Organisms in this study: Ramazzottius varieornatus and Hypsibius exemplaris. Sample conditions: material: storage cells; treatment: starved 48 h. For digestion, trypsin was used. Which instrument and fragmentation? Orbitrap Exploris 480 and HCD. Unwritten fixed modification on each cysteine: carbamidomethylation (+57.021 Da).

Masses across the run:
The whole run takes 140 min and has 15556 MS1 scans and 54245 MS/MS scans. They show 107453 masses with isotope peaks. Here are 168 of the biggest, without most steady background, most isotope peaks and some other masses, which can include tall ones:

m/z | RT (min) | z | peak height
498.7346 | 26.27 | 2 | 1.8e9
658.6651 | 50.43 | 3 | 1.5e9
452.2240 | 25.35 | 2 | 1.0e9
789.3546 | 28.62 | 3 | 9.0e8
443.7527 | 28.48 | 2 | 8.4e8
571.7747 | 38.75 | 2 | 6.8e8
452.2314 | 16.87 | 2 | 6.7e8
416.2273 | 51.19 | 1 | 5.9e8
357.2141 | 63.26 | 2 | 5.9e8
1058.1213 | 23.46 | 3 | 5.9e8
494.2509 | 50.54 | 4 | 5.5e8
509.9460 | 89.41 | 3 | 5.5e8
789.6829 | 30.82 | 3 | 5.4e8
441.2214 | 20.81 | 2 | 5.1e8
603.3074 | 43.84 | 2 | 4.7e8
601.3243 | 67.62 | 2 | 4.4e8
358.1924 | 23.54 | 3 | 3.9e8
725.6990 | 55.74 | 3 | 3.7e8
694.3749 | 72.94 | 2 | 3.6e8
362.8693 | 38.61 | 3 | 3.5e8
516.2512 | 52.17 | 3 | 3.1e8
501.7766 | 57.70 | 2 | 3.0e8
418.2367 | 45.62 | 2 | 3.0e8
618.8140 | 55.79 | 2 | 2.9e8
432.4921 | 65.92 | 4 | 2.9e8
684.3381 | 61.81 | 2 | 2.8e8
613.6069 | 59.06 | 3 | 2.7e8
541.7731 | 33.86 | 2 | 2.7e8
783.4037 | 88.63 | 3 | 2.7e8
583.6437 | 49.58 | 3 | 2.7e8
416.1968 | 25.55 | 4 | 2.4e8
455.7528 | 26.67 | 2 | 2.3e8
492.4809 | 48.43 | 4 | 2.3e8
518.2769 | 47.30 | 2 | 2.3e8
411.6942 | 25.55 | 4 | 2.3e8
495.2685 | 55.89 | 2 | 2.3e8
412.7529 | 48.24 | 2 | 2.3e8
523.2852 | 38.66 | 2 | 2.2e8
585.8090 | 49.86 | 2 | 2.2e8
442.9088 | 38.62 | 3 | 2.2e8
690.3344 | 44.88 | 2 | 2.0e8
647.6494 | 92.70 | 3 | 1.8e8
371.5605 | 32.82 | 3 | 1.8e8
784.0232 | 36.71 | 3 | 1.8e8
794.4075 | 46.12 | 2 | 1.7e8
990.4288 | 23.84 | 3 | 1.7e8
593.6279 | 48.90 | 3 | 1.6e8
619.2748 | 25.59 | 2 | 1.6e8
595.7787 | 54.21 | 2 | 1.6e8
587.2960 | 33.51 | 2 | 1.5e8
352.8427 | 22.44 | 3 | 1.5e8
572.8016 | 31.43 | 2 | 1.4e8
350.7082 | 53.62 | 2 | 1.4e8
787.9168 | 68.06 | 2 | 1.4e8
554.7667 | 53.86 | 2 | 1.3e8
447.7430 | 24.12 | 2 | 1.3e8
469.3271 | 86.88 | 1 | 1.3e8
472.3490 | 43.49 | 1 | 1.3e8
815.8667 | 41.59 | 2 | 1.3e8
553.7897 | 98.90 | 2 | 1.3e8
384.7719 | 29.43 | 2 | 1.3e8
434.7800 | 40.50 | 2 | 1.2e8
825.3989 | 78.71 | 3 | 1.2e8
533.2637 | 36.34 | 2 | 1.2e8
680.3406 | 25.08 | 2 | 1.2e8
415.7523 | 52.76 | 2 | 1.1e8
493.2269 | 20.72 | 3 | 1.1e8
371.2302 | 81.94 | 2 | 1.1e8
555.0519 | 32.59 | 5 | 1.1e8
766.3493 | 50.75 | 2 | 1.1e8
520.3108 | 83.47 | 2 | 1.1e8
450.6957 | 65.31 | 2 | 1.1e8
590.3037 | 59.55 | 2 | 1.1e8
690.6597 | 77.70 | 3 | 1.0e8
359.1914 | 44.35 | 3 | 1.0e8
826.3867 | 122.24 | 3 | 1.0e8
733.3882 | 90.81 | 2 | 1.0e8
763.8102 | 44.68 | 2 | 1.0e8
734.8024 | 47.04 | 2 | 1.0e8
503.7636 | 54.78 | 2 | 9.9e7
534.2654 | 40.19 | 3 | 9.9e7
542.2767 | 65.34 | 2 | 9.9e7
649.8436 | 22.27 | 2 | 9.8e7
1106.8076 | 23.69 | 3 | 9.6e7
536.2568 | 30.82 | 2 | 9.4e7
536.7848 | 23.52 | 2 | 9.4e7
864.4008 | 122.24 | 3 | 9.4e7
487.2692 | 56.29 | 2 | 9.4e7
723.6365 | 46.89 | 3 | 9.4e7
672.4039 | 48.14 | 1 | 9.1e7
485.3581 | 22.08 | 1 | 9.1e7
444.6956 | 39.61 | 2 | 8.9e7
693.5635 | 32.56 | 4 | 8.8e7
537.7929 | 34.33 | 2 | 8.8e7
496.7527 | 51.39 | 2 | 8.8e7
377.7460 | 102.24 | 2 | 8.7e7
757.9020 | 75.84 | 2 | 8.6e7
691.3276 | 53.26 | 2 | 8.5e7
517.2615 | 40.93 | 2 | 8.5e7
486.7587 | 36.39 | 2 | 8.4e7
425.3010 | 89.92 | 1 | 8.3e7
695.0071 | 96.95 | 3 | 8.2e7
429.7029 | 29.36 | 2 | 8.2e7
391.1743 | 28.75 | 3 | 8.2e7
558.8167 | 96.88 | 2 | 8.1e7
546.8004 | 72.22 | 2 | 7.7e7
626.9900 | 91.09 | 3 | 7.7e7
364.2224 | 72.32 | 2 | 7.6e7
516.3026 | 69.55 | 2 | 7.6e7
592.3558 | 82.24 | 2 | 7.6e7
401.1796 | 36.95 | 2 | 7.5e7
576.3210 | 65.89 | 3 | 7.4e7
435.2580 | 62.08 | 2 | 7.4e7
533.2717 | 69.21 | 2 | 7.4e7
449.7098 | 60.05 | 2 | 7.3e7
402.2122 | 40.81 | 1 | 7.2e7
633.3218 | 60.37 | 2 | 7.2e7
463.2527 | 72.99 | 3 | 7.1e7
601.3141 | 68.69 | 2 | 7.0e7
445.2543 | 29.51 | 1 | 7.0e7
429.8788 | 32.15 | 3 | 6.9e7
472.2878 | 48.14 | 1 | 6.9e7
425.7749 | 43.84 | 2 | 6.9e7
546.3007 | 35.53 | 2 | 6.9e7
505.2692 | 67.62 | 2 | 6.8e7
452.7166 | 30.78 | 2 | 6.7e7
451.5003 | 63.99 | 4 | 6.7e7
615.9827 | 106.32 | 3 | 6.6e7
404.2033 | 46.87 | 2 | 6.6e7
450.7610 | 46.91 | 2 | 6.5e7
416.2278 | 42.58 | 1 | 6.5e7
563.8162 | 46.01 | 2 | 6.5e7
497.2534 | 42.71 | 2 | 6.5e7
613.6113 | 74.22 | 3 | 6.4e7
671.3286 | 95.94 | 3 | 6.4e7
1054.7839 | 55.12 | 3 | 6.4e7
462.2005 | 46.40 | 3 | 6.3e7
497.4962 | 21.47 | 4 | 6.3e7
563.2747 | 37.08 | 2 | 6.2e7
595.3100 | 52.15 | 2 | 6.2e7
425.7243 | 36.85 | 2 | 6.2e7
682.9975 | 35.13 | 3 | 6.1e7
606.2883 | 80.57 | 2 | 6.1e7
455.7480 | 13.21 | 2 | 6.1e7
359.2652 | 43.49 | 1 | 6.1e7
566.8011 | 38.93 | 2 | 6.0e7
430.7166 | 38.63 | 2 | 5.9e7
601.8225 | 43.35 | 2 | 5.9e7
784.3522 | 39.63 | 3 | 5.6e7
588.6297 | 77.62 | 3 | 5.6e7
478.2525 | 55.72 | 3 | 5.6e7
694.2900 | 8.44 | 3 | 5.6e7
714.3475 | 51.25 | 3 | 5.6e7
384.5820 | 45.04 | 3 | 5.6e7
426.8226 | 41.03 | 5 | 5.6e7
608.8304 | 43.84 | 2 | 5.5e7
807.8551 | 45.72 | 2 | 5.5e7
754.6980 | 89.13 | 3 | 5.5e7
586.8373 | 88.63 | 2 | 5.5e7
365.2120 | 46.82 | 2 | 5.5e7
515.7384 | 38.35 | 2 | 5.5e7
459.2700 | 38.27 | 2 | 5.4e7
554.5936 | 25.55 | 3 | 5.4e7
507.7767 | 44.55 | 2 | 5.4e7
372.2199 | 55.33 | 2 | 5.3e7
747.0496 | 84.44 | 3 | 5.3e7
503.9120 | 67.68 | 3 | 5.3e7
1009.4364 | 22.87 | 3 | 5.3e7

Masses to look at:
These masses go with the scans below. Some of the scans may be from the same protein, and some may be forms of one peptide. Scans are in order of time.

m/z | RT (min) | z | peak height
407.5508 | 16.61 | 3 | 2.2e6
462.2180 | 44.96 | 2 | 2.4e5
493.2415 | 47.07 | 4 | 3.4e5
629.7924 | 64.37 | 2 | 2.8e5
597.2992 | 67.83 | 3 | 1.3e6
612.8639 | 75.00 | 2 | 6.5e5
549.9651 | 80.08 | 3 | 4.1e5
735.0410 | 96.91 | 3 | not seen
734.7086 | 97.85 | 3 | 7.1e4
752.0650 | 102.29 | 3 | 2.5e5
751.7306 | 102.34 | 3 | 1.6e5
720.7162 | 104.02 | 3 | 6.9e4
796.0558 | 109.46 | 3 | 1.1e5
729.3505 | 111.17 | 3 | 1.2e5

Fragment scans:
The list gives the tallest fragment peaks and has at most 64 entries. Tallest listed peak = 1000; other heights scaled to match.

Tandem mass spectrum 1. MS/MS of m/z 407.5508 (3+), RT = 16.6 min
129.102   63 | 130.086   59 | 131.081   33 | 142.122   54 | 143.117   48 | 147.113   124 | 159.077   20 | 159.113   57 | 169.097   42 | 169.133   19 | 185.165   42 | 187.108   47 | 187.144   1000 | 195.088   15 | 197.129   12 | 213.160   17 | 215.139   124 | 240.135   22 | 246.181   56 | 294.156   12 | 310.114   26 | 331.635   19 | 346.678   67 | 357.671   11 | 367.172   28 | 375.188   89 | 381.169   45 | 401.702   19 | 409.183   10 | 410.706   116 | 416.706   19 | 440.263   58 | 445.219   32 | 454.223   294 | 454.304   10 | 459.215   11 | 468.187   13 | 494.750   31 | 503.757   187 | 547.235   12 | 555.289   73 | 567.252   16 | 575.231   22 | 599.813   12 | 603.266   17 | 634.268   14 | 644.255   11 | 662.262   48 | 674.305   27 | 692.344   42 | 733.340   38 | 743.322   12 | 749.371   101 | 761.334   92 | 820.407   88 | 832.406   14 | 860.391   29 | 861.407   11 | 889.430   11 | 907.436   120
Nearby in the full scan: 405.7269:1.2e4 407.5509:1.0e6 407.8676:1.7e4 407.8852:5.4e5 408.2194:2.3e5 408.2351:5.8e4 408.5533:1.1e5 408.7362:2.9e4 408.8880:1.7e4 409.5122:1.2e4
Ion assignments: 147.11 y1, 246.18 y2, 440.26 y4, 555.29 y5, 692.34 y6, 346.68 y6++, 749.37 y7, 375.19 y7++, 820.41 y8, 410.71 y8++, 907.44 y9, 454.22 y9++, 503.76 y10++, 215.14 b2, 129.10 y1-H2O, 130.09 y1-NH3, 401.70 y8-H2O++, 889.43 y9-H2O, 445.22 y9-H2O++, 494.75 y10-H2O++, 197.13 b2-H2O, 187.14 a2, 131.08 int SA-CO, 159.08 int SA, 159.11 int VS-CO, 169.10 int VS-H2O, 185.17 int IV-CO, 187.11 int VS, 195.09 int GH, 213.16 int IV, 294.16 int GHV, 310.11 int GHD, 409.18 int DGHV
Call: TIVSAGHDGHVK
Probability correct: 99%
Source protein: Actin-interacting protein 1 (RvY_04633-1, A0A1D1UVL5)

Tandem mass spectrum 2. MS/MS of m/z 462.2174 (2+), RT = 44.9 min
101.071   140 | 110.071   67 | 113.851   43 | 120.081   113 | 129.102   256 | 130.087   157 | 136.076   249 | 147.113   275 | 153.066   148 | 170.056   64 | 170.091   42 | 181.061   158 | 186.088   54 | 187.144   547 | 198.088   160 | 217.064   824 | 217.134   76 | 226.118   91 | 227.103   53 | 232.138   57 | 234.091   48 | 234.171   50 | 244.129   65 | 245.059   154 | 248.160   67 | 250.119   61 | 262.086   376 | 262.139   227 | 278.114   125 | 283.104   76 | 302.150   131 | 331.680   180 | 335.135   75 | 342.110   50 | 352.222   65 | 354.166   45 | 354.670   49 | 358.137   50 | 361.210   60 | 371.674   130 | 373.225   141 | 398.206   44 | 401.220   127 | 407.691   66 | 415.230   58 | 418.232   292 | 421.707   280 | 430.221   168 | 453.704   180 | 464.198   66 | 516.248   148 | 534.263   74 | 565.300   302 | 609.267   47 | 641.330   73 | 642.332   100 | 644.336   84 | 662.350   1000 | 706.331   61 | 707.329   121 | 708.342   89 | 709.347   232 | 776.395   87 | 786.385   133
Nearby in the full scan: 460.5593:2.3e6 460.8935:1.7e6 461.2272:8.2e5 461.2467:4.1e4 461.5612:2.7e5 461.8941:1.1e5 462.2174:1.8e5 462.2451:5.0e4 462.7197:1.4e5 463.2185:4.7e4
Ion assignments: 147.11 y1, 262.14 y2, 361.21 y3, 418.23 y4, 565.30 y5, 662.35 y6, 331.68 y6++, 776.40 y7, 262.09 b2, 129.10 y1-H2O, 130.09 y1-NH3, 244.13 y2-H2O, 644.34 y6-H2O, 198.09 b2-CH4SO, 245.06 b2-NH3, 342.11 b3-NH3, 234.09 a2, 430.22 prec-CH4SO++, 453.70 prec-NH3++, 302.15 int PFG, 401.22 int PFGV, 516.25 int PFGVD, 120.08 imm(F)
Call: M(+15.99)NPFGVDK
Probability correct: 99%
Source protein: Calcium-transporting ATPase (RvY_11888-1, A0A1D1VRE5)

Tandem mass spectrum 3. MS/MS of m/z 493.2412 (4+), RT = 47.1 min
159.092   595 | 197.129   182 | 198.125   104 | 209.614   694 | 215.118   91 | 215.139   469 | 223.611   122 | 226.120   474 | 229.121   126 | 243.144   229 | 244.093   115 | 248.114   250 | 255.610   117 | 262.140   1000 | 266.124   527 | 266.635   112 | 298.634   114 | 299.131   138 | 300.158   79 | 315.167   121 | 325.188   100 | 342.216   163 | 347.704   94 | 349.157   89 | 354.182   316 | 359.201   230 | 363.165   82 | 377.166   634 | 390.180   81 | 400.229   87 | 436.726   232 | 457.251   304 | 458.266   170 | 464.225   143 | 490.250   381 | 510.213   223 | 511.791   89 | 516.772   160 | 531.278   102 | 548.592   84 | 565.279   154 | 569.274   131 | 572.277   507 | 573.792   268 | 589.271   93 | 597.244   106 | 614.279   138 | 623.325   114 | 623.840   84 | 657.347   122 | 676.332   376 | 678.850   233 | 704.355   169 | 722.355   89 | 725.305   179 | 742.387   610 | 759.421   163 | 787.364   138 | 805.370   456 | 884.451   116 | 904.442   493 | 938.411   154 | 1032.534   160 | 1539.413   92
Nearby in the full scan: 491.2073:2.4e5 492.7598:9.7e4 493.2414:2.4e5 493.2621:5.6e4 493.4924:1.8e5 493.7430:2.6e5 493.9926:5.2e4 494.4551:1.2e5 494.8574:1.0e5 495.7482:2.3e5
Ion assignments: 262.14 y2, 377.17 y3, 490.25 y4, 676.33 y5, 805.37 y6, 904.44 y7, 1032.53 y8, 516.77 y8++, 573.79 y9++, 623.33 y10++, 266.12 b3, 510.21 b5, 255.61 b5++, 597.24 b6, 299.13 b6++, 725.31 b7, 938.41 b9, 787.36 y6-H2O, 565.28 y9-NH3++, 678.85 y11-NH3++, 722.36 y12-NH3++, 248.11 b3-H2O, 243.14 int NK, 315.17 int SQV, 159.09 imm(W)
Call: GAHPM(+15.99)SQVNKVEWLDDK
Probability correct: 99%
Source protein: Actin-interacting protein 1 (RvY_04633-1, A0A1D1UVL5)

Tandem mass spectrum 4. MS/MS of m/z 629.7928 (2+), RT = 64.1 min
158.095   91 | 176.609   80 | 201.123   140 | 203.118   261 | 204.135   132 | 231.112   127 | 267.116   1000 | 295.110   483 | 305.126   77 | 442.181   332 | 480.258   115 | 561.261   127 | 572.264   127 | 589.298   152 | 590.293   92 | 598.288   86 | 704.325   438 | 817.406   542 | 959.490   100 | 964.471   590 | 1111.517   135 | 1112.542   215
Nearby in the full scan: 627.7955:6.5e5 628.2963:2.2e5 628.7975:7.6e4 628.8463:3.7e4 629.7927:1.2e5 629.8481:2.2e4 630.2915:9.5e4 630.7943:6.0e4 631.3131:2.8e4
Ion assignments: 204.14 y2, 589.30 y5, 704.33 y6, 817.41 y7, 964.47 y8, 295.11 b2, 442.18 b3, 572.26 y5-NH3, 231.11 b2-CH4SO, 267.12 a2
Call: M(+15.99)FFLDQQEGK
Probability correct: 60%
Lower-ranked matches: M(+15.99)FFIDQQEGK, 35%
Source protein: Calcium-transporting ATPase (RvY_11888-1, A0A1D1VRE5)

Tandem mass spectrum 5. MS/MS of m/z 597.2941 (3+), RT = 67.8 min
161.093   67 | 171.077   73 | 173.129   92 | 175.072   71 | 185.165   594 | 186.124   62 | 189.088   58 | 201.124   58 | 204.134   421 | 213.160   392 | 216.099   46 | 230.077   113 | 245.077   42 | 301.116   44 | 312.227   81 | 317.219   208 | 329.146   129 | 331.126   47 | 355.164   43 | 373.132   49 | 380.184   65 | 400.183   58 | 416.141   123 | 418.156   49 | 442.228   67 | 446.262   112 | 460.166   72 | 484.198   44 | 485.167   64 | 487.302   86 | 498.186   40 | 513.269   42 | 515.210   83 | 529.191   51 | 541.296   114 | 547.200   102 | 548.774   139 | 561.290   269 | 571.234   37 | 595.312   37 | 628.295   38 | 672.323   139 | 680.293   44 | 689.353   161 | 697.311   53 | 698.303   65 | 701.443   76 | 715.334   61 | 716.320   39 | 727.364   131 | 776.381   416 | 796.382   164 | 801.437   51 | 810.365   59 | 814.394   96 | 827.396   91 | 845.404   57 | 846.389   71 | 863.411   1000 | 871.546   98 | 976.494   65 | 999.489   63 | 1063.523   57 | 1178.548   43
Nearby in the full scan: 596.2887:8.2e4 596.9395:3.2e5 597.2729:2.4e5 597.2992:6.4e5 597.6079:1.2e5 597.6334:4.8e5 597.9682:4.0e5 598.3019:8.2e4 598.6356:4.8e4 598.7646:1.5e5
Ion assignments: 204.13 y2, 317.22 y3, 446.26 y4, 561.29 y5, 689.35 y6, 776.38 y7, 863.41 y8, 976.49 y9, 1063.52 y10, 1178.55 y11, 213.16 b2, 312.23 b3, 541.30 b5, 727.36 b7, 814.39 b8, 186.12 y2-H2O, 672.32 y6-NH3, 380.18 y7-NH3++, 845.40 y8-H2O, 846.39 y8-NH3, 595.31 b6-NH3, 796.38 b8-H2O, 185.17 a2, 173.13 int SL-CO, 175.07 int SS, 201.12 int SL, 216.10 int SQ, 230.08 int ND, 245.08 int DE, 301.12 int NDA, 329.15 int VND, 331.13 int SQD, 400.18 int VNDA, 416.14 int NDAD, 418.16 int SSQD, 442.23 int LVND, 460.17 int SQDE
Call: VLVNDADSLSSQDEIGK
Probability correct: 90%
Source protein: Nose resistant-to-fluoxetine protein N-terminal domain-containing protein (RvY_12637-1, A0A1D1VPD8)

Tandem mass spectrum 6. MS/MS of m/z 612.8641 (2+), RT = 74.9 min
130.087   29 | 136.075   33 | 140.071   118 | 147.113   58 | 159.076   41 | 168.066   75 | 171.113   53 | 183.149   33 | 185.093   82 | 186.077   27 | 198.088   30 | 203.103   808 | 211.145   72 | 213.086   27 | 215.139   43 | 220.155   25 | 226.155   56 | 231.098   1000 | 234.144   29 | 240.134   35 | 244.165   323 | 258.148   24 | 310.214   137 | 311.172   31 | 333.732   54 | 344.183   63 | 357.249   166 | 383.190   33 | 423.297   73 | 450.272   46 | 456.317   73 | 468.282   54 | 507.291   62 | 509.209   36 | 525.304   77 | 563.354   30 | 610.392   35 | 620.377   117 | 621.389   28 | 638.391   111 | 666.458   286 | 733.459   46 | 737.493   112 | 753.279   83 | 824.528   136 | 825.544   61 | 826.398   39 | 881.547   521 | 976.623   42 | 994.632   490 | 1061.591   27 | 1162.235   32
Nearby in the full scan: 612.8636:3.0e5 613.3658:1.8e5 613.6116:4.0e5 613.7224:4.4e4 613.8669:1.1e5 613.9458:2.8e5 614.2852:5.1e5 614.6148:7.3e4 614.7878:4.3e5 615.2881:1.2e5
Ion assignments: 147.11 y1, 244.17 y2, 357.25 y3, 456.32 y4, 666.46 y6, 333.73 y6++, 737.49 y7, 824.53 y8, 881.55 y9, 994.63 y10, 231.10 b2, 344.18 b3, 130.09 y1-NH3, 226.16 y2-H2O, 976.62 y10-H2O, 213.09 b2-H2O, 383.19 b4-H2O, 203.10 a2, 159.08 int SA, 171.11 int LG, 183.15 int PI-CO, 211.15 int PI, 310.21 int PIV, 423.30 int PIVL
Call: TELGSAPIVLPK
Probability correct: 99%
Source protein: Uncharacterized protein (RvY_10827-1, A0A1D1VG38)

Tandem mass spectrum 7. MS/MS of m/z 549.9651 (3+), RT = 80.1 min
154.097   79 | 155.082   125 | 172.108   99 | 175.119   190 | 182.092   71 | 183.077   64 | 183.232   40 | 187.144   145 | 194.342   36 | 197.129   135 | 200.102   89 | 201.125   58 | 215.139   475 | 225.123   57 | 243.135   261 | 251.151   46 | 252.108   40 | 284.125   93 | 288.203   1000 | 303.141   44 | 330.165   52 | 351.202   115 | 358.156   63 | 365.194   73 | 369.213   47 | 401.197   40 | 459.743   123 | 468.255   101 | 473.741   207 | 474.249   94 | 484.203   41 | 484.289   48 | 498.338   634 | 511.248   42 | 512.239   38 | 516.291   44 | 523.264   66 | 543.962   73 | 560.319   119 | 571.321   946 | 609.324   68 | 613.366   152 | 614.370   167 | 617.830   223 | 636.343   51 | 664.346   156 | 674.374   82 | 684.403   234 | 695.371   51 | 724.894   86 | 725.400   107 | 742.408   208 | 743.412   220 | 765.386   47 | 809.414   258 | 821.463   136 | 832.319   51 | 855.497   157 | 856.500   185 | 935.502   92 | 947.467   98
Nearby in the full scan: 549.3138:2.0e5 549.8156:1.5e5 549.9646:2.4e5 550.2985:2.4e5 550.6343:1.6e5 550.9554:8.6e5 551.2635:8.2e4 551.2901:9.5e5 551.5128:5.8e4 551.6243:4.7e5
Ion assignments: 175.12 y1, 288.20 y2, 571.32 y5, 684.40 y6, 821.46 y7, 935.50 y8, 468.26 y8++, 560.32 y10++, 617.83 y11++, 674.37 y12++, 724.89 y13++, 200.10 b2, 459.74 y8-NH3++, 516.29 y9-NH3++, 609.32 y11-NH3++, 182.09 b2-H2O, 183.08 b2-NH3, 284.13 b3-NH3, 511.25 b5-H2O, 512.24 b5-NH3, 695.37 b7-H2O, 809.41 b8-H2O, 947.47 b9-NH3, 473.74 b9-H2O++, 172.11 a2, 543.96 prec-H2O+++, 187.14 int TI-CO, 197.13 int TI-H2O, 215.14 int TI, 251.15 int HL, 252.11 int NH, 330.17 int TID, 365.19 int LNH, 725.40 y13++ iso1
Call: QATIDALNHLPADLR
Probability correct: 99%
Source protein: MRH domain-containing protein (RvY_17665, A0A1D1W2Y8)

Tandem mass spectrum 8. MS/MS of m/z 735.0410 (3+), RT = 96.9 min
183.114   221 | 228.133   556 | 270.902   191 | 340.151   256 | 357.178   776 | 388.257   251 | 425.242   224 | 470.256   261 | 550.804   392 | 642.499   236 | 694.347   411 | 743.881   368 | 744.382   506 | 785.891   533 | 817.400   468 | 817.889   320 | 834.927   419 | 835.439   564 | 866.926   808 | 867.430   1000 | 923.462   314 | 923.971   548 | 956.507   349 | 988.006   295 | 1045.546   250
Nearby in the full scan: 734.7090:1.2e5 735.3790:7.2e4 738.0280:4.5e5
Ion assignments: 388.26 y4, 550.80 y10++, 694.35 y13++, 743.88 y14++, 817.40 y15++, 866.93 y16++, 923.46 y17++, 988.01 y18++, 228.13 b2, 357.18 b3, 470.26 b4, 340.15 b3-NH3, 744.38 y14++ iso1, 867.43 y16++ iso1, 923.97 y17++ iso1
Call: LNEIVM(+15.99)VGDDVRDDVQGALK as its M+1 isotope
Probability correct: 90%
Source protein: Haloacid dehalogenase-like hydrolase domain-containing protein 2 (RvY_09458-1, A0A1D1V9H7)

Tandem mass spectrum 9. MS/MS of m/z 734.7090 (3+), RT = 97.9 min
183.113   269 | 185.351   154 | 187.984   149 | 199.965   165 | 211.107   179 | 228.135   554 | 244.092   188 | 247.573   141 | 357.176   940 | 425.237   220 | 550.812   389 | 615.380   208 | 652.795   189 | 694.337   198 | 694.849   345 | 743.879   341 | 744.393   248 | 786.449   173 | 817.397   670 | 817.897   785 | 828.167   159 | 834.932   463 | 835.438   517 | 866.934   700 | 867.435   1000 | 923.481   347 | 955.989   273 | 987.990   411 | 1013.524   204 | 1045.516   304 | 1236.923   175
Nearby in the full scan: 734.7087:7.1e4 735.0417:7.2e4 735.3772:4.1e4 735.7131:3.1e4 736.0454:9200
Ion assignments: 615.38 y6, 550.81 y10++, 694.34 y13++, 743.88 y14++, 817.40 y15++, 866.93 y16++, 923.48 y17++, 987.99 y18++, 228.14 b2, 357.18 b3, 834.93 y16-CH4SO++, 955.99 y18-CH4SO++, 211.11 b2-NH3, 244.09 int NE, 817.90 y15++ iso1, 835.44 y16-CH4SO++ iso1, 867.44 y16++ iso1
Call: LNEIVM(+15.99)VGDDVRDDVQGALK
Probability correct: 90%
Source protein: Haloacid dehalogenase-like hydrolase domain-containing protein 2 (RvY_09458-1, A0A1D1V9H7)

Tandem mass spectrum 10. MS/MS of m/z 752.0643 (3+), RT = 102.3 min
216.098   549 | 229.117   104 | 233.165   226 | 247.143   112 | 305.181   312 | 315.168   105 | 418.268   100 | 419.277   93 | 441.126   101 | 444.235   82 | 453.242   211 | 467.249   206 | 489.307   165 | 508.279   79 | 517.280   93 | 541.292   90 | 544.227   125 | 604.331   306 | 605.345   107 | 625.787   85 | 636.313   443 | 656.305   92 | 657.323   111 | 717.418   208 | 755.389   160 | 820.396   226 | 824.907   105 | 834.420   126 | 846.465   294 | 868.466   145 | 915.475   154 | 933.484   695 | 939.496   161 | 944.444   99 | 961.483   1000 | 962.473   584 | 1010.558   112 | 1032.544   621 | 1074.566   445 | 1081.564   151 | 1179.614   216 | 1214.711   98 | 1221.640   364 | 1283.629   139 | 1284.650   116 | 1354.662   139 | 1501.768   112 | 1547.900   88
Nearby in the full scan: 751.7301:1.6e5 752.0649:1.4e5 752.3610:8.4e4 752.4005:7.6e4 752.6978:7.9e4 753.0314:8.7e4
Ion assignments: 305.18 y3, 418.27 y4, 489.31 y5, 604.33 y6, 717.42 y7, 846.47 y8, 961.48 y9, 1074.57 y10, 1221.64 y11, 636.31 b6, 820.40 b8, 933.48 b9, 467.25 b9++, 1032.54 b10, 1179.61 b11, 944.44 y9-NH3, 915.48 b9-H2O, 229.12 int ID, 247.14 int VF
Call: VAQEHAPSIVFIDEIDAIGTK as its M+1 isotope
Probability correct: 99%
Source protein: AAA+ ATPase domain-containing protein (RvY_15822-1, A0A1D1VXE4)

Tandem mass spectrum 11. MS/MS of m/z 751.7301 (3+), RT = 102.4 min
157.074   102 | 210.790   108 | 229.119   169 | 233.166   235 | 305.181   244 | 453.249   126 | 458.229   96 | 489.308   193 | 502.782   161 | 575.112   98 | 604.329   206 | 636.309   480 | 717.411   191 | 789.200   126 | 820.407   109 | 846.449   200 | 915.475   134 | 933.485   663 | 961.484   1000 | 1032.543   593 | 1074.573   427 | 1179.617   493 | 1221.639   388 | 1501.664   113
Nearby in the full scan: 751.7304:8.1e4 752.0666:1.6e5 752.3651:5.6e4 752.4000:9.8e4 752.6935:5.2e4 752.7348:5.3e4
Ion assignments: 305.18 y3, 489.31 y5, 604.33 y6, 717.41 y7, 846.45 y8, 961.48 y9, 1074.57 y10, 1221.64 y11, 636.31 b6, 820.41 b8, 933.49 b9, 1032.54 b10, 1179.62 b11, 915.48 b9-H2O, 458.23 b9-H2O++, 229.12 int ID
Call: VAQEHAPSIVFIDEIDAIGTK
Probability correct: 99%
Source protein: AAA+ ATPase domain-containing protein (RvY_15822-1, A0A1D1VXE4)

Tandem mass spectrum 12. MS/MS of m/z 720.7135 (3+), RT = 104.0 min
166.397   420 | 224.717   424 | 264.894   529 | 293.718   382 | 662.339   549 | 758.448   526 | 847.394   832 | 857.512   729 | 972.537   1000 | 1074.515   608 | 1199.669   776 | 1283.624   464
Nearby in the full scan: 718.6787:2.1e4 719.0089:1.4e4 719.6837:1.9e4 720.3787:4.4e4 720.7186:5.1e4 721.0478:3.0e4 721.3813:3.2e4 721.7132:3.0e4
Ion assignments: 758.45 y6, 857.51 y7, 972.54 y8, 1199.67 y11, 847.39 b8, 1074.52 b11
Call: APVETYADIGGLDVQIQEIK as its M+1 isotope
Probability correct: 90%
Source protein: AAA+ ATPase domain-containing protein (RvY_15822-1, A0A1D1VXE4)

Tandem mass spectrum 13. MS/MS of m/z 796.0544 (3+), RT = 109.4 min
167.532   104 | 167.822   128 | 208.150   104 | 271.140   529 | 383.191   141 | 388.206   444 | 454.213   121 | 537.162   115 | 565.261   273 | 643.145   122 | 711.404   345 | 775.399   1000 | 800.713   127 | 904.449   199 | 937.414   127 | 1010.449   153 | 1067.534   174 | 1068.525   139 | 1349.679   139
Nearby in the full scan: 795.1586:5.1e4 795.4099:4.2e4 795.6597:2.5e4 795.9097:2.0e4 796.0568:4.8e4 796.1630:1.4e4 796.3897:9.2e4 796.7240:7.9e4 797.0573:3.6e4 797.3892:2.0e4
Ion assignments: 565.26 y5, 775.40 y7, 388.21 y7++, 904.45 y8, 271.14 b3, 711.40 y7-CH4SO, 383.19 int PLGD
Call: GVNLAEFEITGSTYEPLGDVM(+15.99)K
Probability correct: 60%
Source protein: Calcium-transporting ATPase (RvY_11888-1, A0A1D1VRE5), if the peptide is right

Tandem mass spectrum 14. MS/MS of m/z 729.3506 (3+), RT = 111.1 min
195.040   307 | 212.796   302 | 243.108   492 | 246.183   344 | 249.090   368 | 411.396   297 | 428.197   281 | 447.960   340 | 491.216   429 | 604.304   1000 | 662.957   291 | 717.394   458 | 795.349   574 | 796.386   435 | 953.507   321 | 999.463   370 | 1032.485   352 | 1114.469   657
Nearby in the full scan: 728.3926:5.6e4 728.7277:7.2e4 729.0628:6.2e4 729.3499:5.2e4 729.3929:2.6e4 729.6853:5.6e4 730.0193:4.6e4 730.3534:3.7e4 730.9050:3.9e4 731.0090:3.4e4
Ion assignments: 246.18 y2, 795.35 y7, 999.46 y9, 1114.47 y10, 249.09 b2, 491.22 b4, 604.30 b5, 717.39 b6, 243.11 int NQ
Call: TM(+15.99)LELLNQLDGFDTM(+15.99)ADVK
Probability correct: 90%
Source protein: AAA+ ATPase domain-containing protein (RvY_15822-1, A0A1D1VXE4)

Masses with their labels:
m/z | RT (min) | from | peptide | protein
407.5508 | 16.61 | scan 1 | TIVSAGHDGHVK | Actin-interacting protein 1 (A0A1D1UVL5)
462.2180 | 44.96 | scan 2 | M(+15.99)NPFGVDK | Calcium-transporting ATPase (A0A1D1VRE5)
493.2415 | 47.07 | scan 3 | GAHPM(+15.99)SQVNKVEWLDDK | Actin-interacting protein 1 (A0A1D1UVL5)
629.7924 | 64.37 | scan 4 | M(+15.99)FFLDQQEGK (I or L uncertain) | Calcium-transporting ATPase (A0A1D1VRE5)
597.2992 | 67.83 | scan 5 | VLVNDADSLSSQDEIGK | Nose resistant-to-fluoxetine protein N-terminal domain-containing protein (A0A1D1VPD8)
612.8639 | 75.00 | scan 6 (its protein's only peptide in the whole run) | TELGSAPIVLPK | Uncharacterized protein (A0A1D1VG38) (rests on one peptide)
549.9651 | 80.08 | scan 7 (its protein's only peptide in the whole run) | QATIDALNHLPADLR | MRH domain-containing protein (A0A1D1W2Y8) (rests on one peptide)
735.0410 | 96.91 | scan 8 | LNEIVM(+15.99)VGDDVRDDVQGALK as its M+1 isotope | Haloacid dehalogenase-like hydrolase domain-containing protein 2 (A0A1D1V9H7)
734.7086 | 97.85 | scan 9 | LNEIVM(+15.99)VGDDVRDDVQGALK | Haloacid dehalogenase-like hydrolase domain-containing protein 2 (A0A1D1V9H7)
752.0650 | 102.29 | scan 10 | VAQEHAPSIVFIDEIDAIGTK as its M+1 isotope | AAA+ ATPase domain-containing protein (A0A1D1VXE4)
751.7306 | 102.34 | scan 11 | VAQEHAPSIVFIDEIDAIGTK | AAA+ ATPase domain-containing protein (A0A1D1VXE4)
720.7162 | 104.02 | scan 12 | APVETYADIGGLDVQIQEIK as its M+1 isotope | AAA+ ATPase domain-containing protein (A0A1D1VXE4)
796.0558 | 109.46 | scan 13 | GVNLAEFEITGSTYEPLGDVM(+15.99)K (uncertain) | Calcium-transporting ATPase (A0A1D1VRE5), if the peptide is right
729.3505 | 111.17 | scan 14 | TM(+15.99)LELLNQLDGFDTM(+15.99)ADVK | AAA+ ATPase domain-containing protein (A0A1D1VXE4)

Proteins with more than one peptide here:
- Scans 1 and 3: 2 peptides of Actin-interacting protein 1 (RvY_04633-1, A0A1D1UVL5). These scans cover residues 579-607 of its 613 residues.
- Scans 2 and 4: 2 peptides of Calcium-transporting ATPase (RvY_11888-1, A0A1D1VRE5). These scans cover residues 128-137 and 214-221 of its 784 residues. Scan 13 may belong here too.
- Scans 10, 11, 12 and 14: 3 peptides of AAA+ ATPase domain-containing protein (RvY_15822-1, A0A1D1VXE4). These scans cover residues 181-200, 275-295 and 310-328 of its 442 residues.